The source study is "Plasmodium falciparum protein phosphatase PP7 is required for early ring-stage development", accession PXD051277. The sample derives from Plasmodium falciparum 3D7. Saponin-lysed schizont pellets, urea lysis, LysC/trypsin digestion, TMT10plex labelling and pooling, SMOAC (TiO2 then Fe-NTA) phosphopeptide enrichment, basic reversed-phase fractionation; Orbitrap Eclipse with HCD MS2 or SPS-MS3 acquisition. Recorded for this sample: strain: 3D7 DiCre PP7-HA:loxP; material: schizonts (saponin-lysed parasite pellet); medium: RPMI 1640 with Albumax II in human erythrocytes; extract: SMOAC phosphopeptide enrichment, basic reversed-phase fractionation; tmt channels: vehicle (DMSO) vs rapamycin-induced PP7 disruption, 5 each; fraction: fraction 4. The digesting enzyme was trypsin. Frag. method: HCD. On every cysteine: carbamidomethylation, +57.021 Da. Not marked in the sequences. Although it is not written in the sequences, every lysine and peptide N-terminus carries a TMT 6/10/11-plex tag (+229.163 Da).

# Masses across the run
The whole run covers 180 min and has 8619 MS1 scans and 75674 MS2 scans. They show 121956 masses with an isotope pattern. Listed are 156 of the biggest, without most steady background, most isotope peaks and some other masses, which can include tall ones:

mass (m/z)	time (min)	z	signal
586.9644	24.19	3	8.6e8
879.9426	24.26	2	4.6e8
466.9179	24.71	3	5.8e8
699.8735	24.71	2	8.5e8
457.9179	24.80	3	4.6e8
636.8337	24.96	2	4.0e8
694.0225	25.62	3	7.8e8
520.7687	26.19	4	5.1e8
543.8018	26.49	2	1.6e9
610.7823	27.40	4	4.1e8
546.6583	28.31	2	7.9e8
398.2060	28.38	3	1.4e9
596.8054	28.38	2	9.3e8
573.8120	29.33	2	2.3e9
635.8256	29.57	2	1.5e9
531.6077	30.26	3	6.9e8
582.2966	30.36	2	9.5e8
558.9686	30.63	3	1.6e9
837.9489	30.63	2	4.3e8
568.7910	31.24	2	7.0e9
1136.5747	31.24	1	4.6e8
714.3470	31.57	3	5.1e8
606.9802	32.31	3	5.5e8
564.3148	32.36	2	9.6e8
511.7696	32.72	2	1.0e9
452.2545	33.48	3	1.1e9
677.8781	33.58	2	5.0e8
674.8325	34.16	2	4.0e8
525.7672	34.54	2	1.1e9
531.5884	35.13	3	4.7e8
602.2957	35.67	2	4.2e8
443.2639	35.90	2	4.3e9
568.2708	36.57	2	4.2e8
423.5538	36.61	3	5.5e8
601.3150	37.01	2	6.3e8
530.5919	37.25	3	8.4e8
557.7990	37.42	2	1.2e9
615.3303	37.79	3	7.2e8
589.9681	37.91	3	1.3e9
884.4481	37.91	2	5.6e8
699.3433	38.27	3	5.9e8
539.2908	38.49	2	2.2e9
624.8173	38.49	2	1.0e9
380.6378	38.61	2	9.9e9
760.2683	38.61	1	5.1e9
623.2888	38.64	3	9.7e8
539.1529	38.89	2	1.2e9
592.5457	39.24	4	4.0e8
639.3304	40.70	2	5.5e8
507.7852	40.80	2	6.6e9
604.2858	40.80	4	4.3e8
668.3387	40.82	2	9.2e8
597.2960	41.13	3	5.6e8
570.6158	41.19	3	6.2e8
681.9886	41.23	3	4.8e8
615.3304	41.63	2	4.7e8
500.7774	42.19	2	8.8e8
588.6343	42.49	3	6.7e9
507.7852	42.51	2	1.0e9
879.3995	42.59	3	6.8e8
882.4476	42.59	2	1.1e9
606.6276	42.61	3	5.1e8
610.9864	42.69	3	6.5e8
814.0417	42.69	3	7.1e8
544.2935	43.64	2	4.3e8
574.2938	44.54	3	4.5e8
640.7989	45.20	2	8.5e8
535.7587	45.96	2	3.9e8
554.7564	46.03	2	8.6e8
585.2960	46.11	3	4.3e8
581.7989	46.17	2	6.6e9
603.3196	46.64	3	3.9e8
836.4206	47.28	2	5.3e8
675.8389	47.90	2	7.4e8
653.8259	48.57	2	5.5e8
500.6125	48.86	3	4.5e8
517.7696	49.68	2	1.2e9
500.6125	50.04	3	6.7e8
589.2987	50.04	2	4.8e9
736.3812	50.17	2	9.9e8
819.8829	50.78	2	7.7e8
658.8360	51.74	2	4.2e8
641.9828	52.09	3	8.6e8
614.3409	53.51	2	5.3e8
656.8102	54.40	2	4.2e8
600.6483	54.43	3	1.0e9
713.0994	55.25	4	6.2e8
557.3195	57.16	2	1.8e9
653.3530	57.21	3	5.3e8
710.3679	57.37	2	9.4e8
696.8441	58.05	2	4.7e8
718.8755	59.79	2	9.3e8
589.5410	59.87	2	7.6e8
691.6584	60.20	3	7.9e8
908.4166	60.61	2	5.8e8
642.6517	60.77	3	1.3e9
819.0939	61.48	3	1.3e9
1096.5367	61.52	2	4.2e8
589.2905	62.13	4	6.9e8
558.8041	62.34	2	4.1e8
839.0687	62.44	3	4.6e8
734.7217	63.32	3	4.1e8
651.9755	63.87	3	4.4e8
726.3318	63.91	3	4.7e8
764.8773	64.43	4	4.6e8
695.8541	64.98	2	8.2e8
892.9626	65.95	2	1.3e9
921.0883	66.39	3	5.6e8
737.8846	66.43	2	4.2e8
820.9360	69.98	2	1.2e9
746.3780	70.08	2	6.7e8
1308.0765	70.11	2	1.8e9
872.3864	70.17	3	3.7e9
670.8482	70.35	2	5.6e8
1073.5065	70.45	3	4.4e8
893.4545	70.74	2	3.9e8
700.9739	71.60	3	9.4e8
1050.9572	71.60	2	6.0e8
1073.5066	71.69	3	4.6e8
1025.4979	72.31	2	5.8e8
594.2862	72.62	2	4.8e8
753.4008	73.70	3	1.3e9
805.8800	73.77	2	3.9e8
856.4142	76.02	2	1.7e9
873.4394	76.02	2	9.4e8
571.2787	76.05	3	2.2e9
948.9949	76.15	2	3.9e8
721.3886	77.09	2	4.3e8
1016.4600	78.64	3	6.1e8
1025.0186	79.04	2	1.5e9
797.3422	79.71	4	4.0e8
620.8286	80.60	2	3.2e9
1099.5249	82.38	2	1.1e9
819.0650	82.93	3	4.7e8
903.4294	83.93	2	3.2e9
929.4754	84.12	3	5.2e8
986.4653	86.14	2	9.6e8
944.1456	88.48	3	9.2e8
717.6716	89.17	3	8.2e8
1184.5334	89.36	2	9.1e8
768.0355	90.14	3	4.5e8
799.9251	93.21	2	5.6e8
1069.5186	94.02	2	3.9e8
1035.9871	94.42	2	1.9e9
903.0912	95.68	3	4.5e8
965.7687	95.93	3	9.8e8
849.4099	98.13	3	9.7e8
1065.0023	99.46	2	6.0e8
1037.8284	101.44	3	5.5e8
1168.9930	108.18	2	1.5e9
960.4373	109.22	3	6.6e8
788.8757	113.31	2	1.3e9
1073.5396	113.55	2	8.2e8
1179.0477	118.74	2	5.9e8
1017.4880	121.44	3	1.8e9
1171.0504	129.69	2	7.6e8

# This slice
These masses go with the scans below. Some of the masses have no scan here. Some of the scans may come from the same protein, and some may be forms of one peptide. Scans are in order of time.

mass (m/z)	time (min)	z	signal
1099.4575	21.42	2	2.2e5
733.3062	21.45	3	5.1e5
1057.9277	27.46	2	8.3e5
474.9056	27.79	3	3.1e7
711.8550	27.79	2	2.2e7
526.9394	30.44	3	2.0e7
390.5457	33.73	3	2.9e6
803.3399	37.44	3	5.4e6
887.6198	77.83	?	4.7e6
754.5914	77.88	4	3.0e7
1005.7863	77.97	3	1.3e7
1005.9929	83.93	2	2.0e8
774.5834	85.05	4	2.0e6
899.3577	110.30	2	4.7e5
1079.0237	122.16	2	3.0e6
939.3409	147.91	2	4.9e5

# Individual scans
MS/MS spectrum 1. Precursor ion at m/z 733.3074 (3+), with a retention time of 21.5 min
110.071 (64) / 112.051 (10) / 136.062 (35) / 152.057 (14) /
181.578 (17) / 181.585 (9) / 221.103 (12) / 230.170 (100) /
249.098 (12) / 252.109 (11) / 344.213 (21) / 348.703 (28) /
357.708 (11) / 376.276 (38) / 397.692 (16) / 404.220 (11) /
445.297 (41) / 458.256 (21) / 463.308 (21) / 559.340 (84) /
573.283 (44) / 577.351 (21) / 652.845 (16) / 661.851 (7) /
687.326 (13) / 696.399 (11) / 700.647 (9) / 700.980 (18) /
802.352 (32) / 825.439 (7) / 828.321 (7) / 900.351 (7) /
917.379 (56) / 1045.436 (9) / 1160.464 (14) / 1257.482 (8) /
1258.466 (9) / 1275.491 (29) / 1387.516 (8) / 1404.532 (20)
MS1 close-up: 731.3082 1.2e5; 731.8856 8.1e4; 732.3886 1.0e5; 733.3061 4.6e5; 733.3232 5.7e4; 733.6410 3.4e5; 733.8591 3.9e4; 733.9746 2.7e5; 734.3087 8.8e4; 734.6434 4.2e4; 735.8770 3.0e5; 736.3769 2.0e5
First choice: NNDNDDQDDEHNS[+79.9663]K (confident, 99%)
Peak assignments:
y1+: 376.276
y4++: 397.692
b1+: 344.213
b2+: 458.256
b3+: 573.283
b4+: 687.326
b5+: 802.352
b6+: 917.379
b7+: 1045.436
b8+: 1160.464
b9+: 1275.491
b10+: 1404.532
b12++: 828.321
y2-H3PO4+: 445.297
y3-H3PO4+: 559.340
y4-H3PO4+: 696.399
y4-H3PO4++: 348.703
y5-H3PO4+: 825.439
b6-NH3+: 900.351
b9-H2O+: 1257.482
b9-NH3+: 1258.466
b10-NH3+: 1387.516
prec-H3PO4+++: 700.647
internal HN: 252.109
imm(H): 110.071
whole tag: 230.170
prec-H3PO4+++ iso1: 700.980

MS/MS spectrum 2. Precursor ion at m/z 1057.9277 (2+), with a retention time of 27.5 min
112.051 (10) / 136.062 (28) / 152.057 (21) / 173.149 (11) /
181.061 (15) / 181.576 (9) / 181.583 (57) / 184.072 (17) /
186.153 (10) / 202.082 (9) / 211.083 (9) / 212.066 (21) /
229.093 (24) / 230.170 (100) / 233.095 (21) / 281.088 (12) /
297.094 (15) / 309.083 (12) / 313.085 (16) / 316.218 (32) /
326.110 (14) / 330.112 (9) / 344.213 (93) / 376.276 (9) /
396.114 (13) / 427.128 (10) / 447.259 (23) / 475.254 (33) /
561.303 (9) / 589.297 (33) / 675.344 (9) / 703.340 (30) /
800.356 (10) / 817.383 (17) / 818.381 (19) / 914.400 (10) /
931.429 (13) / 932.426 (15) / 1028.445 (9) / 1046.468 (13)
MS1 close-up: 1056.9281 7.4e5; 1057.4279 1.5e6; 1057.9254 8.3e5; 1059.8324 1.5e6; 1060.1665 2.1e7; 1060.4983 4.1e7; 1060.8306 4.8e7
First choice: no peptide assigned

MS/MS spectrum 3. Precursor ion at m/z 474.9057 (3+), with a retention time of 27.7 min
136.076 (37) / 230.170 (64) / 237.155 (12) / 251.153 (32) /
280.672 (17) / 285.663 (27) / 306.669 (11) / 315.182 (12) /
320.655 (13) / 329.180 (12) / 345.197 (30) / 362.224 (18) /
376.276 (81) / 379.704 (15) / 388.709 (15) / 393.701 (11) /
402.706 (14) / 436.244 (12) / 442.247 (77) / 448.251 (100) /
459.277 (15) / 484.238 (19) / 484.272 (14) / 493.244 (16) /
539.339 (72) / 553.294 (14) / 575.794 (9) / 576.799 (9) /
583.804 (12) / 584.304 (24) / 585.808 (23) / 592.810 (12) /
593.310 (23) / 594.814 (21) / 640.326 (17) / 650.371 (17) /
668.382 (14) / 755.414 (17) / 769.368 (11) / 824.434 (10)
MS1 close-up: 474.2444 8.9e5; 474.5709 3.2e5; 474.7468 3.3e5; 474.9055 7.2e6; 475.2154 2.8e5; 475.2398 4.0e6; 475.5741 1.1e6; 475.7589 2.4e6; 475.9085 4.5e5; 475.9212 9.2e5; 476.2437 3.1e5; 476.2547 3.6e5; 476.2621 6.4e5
First choice: DRS[+79.9663]SEYK (probable, 95%)
Peak assignments:
y1+: 376.276
y2+: 539.339
y3+: 668.382
y4+: 755.414
b1+: 345.197
b2++: 251.153
y3-H2O+: 650.371
y5-H3PO4+: 824.434
b2-NH3+: 484.272
b3-H3PO4++: 285.663
b4-H3PO4++: 329.180
b5-H3PO4++: 393.701
prec-H3PO4+++: 442.247
imm(Y): 136.076
whole tag: 230.170

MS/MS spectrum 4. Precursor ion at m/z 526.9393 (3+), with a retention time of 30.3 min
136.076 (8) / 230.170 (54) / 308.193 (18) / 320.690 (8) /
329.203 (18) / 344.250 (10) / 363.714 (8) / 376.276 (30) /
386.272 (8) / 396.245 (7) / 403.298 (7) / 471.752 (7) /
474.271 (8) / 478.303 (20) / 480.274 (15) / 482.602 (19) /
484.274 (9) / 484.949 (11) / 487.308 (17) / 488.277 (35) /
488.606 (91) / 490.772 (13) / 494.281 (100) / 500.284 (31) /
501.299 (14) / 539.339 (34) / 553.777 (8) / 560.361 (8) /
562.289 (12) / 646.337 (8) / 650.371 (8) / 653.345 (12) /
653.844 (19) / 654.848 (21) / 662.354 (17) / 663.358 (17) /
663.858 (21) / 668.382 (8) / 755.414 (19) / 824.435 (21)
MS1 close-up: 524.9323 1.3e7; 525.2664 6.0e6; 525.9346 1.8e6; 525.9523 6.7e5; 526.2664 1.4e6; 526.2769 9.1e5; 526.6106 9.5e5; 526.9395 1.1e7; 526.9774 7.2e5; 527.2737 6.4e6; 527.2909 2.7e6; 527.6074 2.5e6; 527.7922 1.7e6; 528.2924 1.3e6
Relative to scan 3, this peptide measures about 156.10 Da heavier. The peaks in common include scan 3's y1+, y2+, y3+ and y4+. Moved by the same mass, divided by the ion's charge: that scan's b1+ to 501.299 (b2+ here), b2++ to 329.203 (b3++ here).
First choice: RDRS[+79.9663]SEYK (probable, 90%); else RDRSS[+79.9663]EYK (unlikely, 5%)
Peak assignments, assuming the first:
y1+: 376.276
y2+: 539.339
y3+: 668.382
y4+: 755.414
b1+: 386.272
b2+: 501.299
b3++: 329.203
y3-H2O+: 650.371
y5-H3PO4+: 824.435
y6-H3PO4++: 490.772
b2-NH3+: 484.274
b3-NH3++: 320.690
b4-H3PO4++: 363.714
b6-H3PO4++: 471.752
prec-H3PO4+++: 494.281
imm(Y): 136.076
whole tag: 230.170

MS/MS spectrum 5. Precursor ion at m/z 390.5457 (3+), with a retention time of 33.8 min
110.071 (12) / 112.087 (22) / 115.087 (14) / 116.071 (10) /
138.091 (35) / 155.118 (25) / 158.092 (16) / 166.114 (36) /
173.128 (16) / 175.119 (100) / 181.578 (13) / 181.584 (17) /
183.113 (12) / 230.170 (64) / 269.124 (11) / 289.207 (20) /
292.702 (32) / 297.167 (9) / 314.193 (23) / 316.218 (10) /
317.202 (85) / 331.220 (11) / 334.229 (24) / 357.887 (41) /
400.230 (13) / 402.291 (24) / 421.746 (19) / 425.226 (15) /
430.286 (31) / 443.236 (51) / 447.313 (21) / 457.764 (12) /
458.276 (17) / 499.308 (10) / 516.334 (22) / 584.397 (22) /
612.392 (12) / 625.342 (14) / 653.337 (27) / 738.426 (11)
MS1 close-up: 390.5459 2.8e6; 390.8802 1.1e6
First choice: SIS[+79.9663]IERR (confident, 98%)
Peak assignments:
y1+: 175.119
y2+: 331.220
y2++: 166.114
b1+: 317.202
b2+: 430.286
y1-NH3+: 158.092
y2-NH3+: 314.193
y3-NH3+: 443.236
b3-H3PO4+: 499.308
b4-H3PO4+: 612.392
a1+: 289.207
a2+: 402.291
prec-H3PO4+++: 357.887
imm(R-NH3): 112.087
whole tag: 230.170

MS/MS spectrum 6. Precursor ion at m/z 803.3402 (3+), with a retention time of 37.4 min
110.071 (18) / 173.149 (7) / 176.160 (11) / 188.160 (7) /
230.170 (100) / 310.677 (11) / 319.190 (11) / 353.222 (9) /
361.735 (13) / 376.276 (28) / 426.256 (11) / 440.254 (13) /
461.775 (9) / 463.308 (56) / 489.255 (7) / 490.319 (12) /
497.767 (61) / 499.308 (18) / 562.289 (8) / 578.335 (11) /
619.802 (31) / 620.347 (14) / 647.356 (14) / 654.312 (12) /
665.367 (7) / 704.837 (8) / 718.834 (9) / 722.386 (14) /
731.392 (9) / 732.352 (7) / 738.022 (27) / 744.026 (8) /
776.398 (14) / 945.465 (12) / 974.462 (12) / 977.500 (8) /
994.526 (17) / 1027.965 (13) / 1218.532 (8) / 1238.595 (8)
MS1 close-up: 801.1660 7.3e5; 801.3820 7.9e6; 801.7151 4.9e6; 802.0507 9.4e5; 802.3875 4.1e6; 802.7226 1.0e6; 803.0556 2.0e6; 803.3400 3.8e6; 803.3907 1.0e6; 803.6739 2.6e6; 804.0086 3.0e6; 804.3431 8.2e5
First choice: HRNIEDEDS[+79.9663]EES[+79.9663]DSK (confident, 99%)
Peak assignments:
y1+: 376.276
y2+: 463.308
y3+: 578.335
b3++: 319.190
b5++: 440.254
b6+: 994.526
b6++: 497.767
b7++: 562.289
b8+: 1238.595
b8++: 619.802
y4-H3PO4+: 647.356
y5-H3PO4+: 776.398
b3-NH3+: 620.347
b3-NH3++: 310.677
b6-NH3+: 977.500
b6-NH3++: 489.255
b9-H3PO4++: 654.312
b10-H3PO4++: 718.834
imm(H): 110.071
whole tag: 230.170

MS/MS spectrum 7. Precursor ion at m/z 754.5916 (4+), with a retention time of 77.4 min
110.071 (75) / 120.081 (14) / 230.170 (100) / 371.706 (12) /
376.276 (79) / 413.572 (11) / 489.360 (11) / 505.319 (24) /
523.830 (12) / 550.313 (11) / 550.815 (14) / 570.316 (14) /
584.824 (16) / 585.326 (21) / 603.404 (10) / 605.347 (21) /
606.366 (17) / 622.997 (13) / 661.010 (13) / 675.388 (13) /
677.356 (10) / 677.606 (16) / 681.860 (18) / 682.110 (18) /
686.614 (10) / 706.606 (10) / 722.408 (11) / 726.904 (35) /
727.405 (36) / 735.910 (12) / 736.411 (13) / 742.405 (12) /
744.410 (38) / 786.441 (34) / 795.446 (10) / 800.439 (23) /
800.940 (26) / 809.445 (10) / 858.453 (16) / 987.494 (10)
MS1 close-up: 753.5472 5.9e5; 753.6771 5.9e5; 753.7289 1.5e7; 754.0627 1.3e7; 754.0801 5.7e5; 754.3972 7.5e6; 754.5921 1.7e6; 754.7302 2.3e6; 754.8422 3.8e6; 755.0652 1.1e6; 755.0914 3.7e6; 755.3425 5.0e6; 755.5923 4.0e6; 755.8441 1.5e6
First choice: SYKFDS[+79.9663]PPHS[+79.9663]CDEEDNIK (probable, 85%); else something else (unlikely, 15%)
Peak assignments:
y1+: 376.276
y2+: 489.360
y3+: 603.404
b5++: 550.313
b6-H3PO4++: 584.824
imm(H): 110.071
imm(F): 120.081
whole tag: 230.170
b5++ iso1: 550.815
b6-H3PO4++ iso1: 585.326

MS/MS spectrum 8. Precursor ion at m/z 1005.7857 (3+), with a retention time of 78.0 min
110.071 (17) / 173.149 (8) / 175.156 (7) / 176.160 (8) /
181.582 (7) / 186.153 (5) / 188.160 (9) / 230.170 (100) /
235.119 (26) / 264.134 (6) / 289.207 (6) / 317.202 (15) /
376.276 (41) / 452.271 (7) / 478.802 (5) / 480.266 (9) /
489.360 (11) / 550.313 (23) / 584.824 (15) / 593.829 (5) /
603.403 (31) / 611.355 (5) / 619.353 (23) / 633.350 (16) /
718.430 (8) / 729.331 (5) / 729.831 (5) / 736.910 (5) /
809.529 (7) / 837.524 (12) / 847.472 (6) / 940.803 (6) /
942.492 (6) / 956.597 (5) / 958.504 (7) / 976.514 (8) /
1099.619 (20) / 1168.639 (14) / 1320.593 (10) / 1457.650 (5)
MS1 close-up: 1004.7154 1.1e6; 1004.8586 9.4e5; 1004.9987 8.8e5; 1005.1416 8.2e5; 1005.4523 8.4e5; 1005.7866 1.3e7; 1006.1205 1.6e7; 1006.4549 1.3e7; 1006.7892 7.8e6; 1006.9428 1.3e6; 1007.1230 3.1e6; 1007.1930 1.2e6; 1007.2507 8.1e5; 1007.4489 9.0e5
The same neutral mass as scan 7, in a different charge state. Shared peaks include that scan's b5++, y1+, y2+ and y3+.
First choice: SYKFDS[+79.9663]PPHS[+79.9663]CDEEDNIK (confident, 99%)
Peak assignments:
y1+: 376.276
y2+: 489.360
y3+: 603.403
y4+: 718.430
y5+: 847.472
y6+: 976.514
b1+: 317.202
b2+: 480.266
b3+: 837.524
b5+: 1099.619
b5++: 550.313
y6-H2O+: 958.504
y9-H3PO4+: 1320.593
y10-H3PO4+: 1457.650
y10-H3PO4++: 729.331
b6-H3PO4+: 1168.639
b6-H3PO4++: 584.824
b7-H3PO4++: 633.350
a1+: 289.207
a2+: 452.271
a3+: 809.529
internal PH: 235.119
imm(H): 110.071
whole tag: 230.170
y10-H3PO4++ iso1: 729.831

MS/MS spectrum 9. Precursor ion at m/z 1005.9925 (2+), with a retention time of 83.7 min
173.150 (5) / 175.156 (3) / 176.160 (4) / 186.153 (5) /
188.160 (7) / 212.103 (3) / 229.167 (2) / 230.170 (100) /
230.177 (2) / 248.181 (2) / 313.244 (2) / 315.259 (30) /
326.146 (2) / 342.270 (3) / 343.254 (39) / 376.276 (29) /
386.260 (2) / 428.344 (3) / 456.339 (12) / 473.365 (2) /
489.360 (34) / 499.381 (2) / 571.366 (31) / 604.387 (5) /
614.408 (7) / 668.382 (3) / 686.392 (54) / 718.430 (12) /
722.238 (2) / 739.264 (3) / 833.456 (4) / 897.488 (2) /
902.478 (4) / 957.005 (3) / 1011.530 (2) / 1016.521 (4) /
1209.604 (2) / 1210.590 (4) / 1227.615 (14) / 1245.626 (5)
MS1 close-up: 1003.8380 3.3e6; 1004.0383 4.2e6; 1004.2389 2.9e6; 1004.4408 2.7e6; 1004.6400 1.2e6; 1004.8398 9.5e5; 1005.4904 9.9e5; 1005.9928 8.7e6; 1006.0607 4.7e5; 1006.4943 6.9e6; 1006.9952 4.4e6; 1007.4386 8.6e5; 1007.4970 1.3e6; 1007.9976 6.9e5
First choice: IIDDPNNS[+79.9663]DNDIK (confident, 99%)
Peak assignments:
y1+: 376.276
y2+: 489.360
y3+: 604.387
y4+: 718.430
y5+: 833.456
b1+: 343.254
b2+: 456.339
b3+: 571.366
b4+: 686.392
b6+: 897.488
b7+: 1011.530
y6-H3PO4+: 902.478
y7-H3PO4+: 1016.521
y9-H3PO4+: 1227.615
b4-H2O+: 668.382
a1+: 315.259
a2+: 428.344
prec-H3PO4++: 957.005
internal PN: 212.103
internal PNN: 326.146
whole tag: 230.170

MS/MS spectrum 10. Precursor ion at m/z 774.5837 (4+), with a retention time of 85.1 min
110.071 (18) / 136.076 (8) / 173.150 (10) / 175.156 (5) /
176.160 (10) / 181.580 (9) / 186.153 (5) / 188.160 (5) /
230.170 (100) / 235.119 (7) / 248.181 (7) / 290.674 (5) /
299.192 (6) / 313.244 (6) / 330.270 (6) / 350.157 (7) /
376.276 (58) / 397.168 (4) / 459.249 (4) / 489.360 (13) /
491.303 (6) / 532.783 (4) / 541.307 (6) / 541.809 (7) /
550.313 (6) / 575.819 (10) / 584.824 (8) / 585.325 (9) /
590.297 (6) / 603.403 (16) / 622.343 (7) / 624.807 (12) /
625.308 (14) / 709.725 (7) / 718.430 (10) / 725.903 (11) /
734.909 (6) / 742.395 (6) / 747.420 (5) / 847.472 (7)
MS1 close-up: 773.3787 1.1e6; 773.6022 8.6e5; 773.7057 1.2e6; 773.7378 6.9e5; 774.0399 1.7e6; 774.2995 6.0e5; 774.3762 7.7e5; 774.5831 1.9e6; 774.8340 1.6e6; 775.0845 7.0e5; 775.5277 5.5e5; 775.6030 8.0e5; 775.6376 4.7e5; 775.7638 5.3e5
Relative to scan 7, this peptide measures about 79.97 Da heavier. Recurring here: that scan's y1+, y2+ and y3+. Moved by the same mass, divided by the ion's charge: scan 7's b5++ to 590.297.
First choice: S[+79.9663]YKFDS[+79.9663]PPHS[+79.9663]CDEEDNIK (confident, 98%)
Peak assignments:
y1+: 376.276
y2+: 489.360
y3+: 603.403
y4+: 718.430
y5+: 847.472
b1+: 397.168
b3++: 459.249
b4++: 532.783
b5++: 590.297
b5-H3PO4++: 541.307
b6-H3PO4++: 624.807
imm(H): 110.071
imm(Y): 136.076
whole tag: 230.170
b5-H3PO4++ iso1: 541.809
b6-H3PO4++ iso1: 625.308

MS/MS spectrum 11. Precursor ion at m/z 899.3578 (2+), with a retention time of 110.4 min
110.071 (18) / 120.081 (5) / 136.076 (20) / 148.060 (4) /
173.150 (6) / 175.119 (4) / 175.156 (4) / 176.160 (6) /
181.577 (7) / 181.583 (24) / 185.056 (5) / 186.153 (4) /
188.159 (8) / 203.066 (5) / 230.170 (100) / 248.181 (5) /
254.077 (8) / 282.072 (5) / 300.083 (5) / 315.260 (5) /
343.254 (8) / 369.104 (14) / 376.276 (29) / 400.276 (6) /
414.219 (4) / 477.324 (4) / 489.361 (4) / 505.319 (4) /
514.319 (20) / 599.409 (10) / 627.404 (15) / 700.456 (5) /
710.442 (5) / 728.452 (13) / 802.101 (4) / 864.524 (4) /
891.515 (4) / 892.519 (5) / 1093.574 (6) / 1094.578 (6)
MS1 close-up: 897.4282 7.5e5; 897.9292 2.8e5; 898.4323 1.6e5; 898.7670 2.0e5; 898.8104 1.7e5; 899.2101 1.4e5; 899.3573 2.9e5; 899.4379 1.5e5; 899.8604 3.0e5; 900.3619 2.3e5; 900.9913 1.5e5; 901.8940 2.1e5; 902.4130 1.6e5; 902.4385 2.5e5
First choice: LGNLTYSDCS[+79.9663]DDE (probable, 95%)
Peak assignments:
y1+: 148.060
b1+: 343.254
b2+: 400.276
b3+: 514.319
b4+: 627.404
b5+: 728.452
b6+: 891.515
b8+: 1093.574
b5-H2O+: 710.442
a1+: 315.260
a4+: 599.409
a5+: 700.456
imm(Y): 136.076
whole tag: 230.170
b8+ iso1: 1094.578

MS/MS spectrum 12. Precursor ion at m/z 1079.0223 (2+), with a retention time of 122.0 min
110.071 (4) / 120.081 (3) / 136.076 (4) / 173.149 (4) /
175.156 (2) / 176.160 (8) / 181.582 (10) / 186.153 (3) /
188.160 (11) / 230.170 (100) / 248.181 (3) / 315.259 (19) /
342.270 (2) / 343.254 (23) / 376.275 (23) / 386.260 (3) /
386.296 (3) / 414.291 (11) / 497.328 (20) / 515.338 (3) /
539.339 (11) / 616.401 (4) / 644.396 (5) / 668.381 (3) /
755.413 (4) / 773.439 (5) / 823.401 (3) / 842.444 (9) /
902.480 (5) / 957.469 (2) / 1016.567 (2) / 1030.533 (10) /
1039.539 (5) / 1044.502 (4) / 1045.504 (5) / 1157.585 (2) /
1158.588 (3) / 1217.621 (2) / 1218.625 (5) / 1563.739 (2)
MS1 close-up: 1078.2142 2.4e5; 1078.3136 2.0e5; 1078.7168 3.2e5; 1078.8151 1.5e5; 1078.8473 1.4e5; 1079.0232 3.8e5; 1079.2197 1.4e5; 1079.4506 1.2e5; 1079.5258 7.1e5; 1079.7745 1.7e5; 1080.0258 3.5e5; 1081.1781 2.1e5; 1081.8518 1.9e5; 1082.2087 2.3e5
First choice: IAT[+79.9663]FEELSDSSEYK (confident, 99%)
Peak assignments:
y1+: 376.275
y2+: 539.339
y3+: 668.381
y4+: 755.413
y5+: 842.444
y6+: 957.469
y7+: 1044.502
y8+: 1157.585
b1+: 343.254
b2+: 414.291
b3-H3PO4+: 497.328
b4-H3PO4+: 644.396
b5-H3PO4+: 773.439
b6-H3PO4+: 902.480
b9-H3PO4+: 1217.621
a1+: 315.259
a2+: 386.296
imm(F): 120.081
imm(Y): 136.076
whole tag: 230.170
y8+ iso1: 1158.588

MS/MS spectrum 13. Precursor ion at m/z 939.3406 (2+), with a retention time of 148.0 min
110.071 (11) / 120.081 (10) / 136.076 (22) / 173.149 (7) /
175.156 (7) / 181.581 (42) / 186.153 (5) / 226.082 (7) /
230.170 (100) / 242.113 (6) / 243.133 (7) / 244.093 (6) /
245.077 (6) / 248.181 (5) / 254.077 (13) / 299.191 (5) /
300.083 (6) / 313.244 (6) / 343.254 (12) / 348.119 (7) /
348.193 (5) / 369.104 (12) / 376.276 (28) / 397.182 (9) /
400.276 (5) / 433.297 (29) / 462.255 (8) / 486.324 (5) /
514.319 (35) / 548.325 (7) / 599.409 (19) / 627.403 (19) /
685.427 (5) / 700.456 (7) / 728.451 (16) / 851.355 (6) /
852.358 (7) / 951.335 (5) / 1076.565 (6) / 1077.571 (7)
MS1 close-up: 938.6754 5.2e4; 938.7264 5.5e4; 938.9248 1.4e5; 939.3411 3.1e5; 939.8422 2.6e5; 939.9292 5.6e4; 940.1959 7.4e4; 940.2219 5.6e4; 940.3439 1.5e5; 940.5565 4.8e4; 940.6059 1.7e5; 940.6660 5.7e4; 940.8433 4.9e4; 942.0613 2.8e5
First choice: LGNLTYS[+79.9663]DCS[+79.9663]DDE (possible, 50%); else LGNLTY[+79.9663]S[+79.9663]DCSDDE (unlikely, 20%); else LGNLTY[+79.9663]SDCS[+79.9663]DDE (unlikely, 15%)
Peak assignments, assuming the first:
b1+: 343.254
b2+: 400.276
b3+: 514.319
b4+: 627.403
b5+: 728.451
y2-H2O+: 245.077
a3+: 486.324
a4+: 599.409
a5+: 700.456
imm(Y): 136.076
whole tag: 230.170

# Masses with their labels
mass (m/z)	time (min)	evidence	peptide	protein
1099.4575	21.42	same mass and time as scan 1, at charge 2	NNDNDDQDDEHNS[+79.9663]K	RNA-binding protein, putative (Q8IBU0)
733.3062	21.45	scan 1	NNDNDDQDDEHNS[+79.9663]K	RNA-binding protein, putative (Q8IBU0)
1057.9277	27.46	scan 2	unknown	-
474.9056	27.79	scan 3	DRS[+79.9663]SEYK	RNA-binding protein, putative (Q8IBU0)
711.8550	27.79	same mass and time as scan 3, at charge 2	DRS[+79.9663]SEYK	RNA-binding protein, putative (Q8IBU0)
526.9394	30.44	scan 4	RDRS[+79.9663]SEYK (site uncertain)	RNA-binding protein, putative (Q8IBU0)
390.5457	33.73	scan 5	SIS[+79.9663]IERR	RNA-binding protein, putative (Q8IBU0)
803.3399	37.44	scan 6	HRNIEDEDS[+79.9663]EES[+79.9663]DSK	RNA-binding protein, putative (Q8IBU0)
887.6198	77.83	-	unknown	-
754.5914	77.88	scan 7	SYKFDS[+79.9663]PPHS[+79.9663]CDEEDNIK	RNA-binding protein, putative (Q8IBU0)
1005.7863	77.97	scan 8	SYKFDS[+79.9663]PPHS[+79.9663]CDEEDNIK	RNA-binding protein, putative (Q8IBU0)
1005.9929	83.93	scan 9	IIDDPNNS[+79.9663]DNDIK	RNA-binding protein, putative (Q8IBU0)
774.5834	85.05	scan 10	S[+79.9663]YKFDS[+79.9663]PPHS[+79.9663]CDEEDNIK	RNA-binding protein, putative (Q8IBU0)
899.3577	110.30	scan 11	LGNLTYSDCS[+79.9663]DDE	RNA-binding protein, putative (Q8IBU0)
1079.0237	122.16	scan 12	IAT[+79.9663]FEELSDSSEYK	RNA-binding protein, putative (Q8IBU0)
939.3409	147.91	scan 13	LGNLTYS[+79.9663]DCS[+79.9663]DDE (site uncertain)	RNA-binding protein, putative (Q8IBU0)

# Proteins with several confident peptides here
- Scans 1, 3, 4, 5, 6, 7, 8, 9, 10, 11, 12 and 13: 9 peptides of RNA-binding protein, putative (PF3D7_0716000, Q8IBU0). These scans cover residues 101-114, 128-140, 248-255, 368-374, 379-393, 482-499, 899-912 and 1113-1125 of its 1125 residues.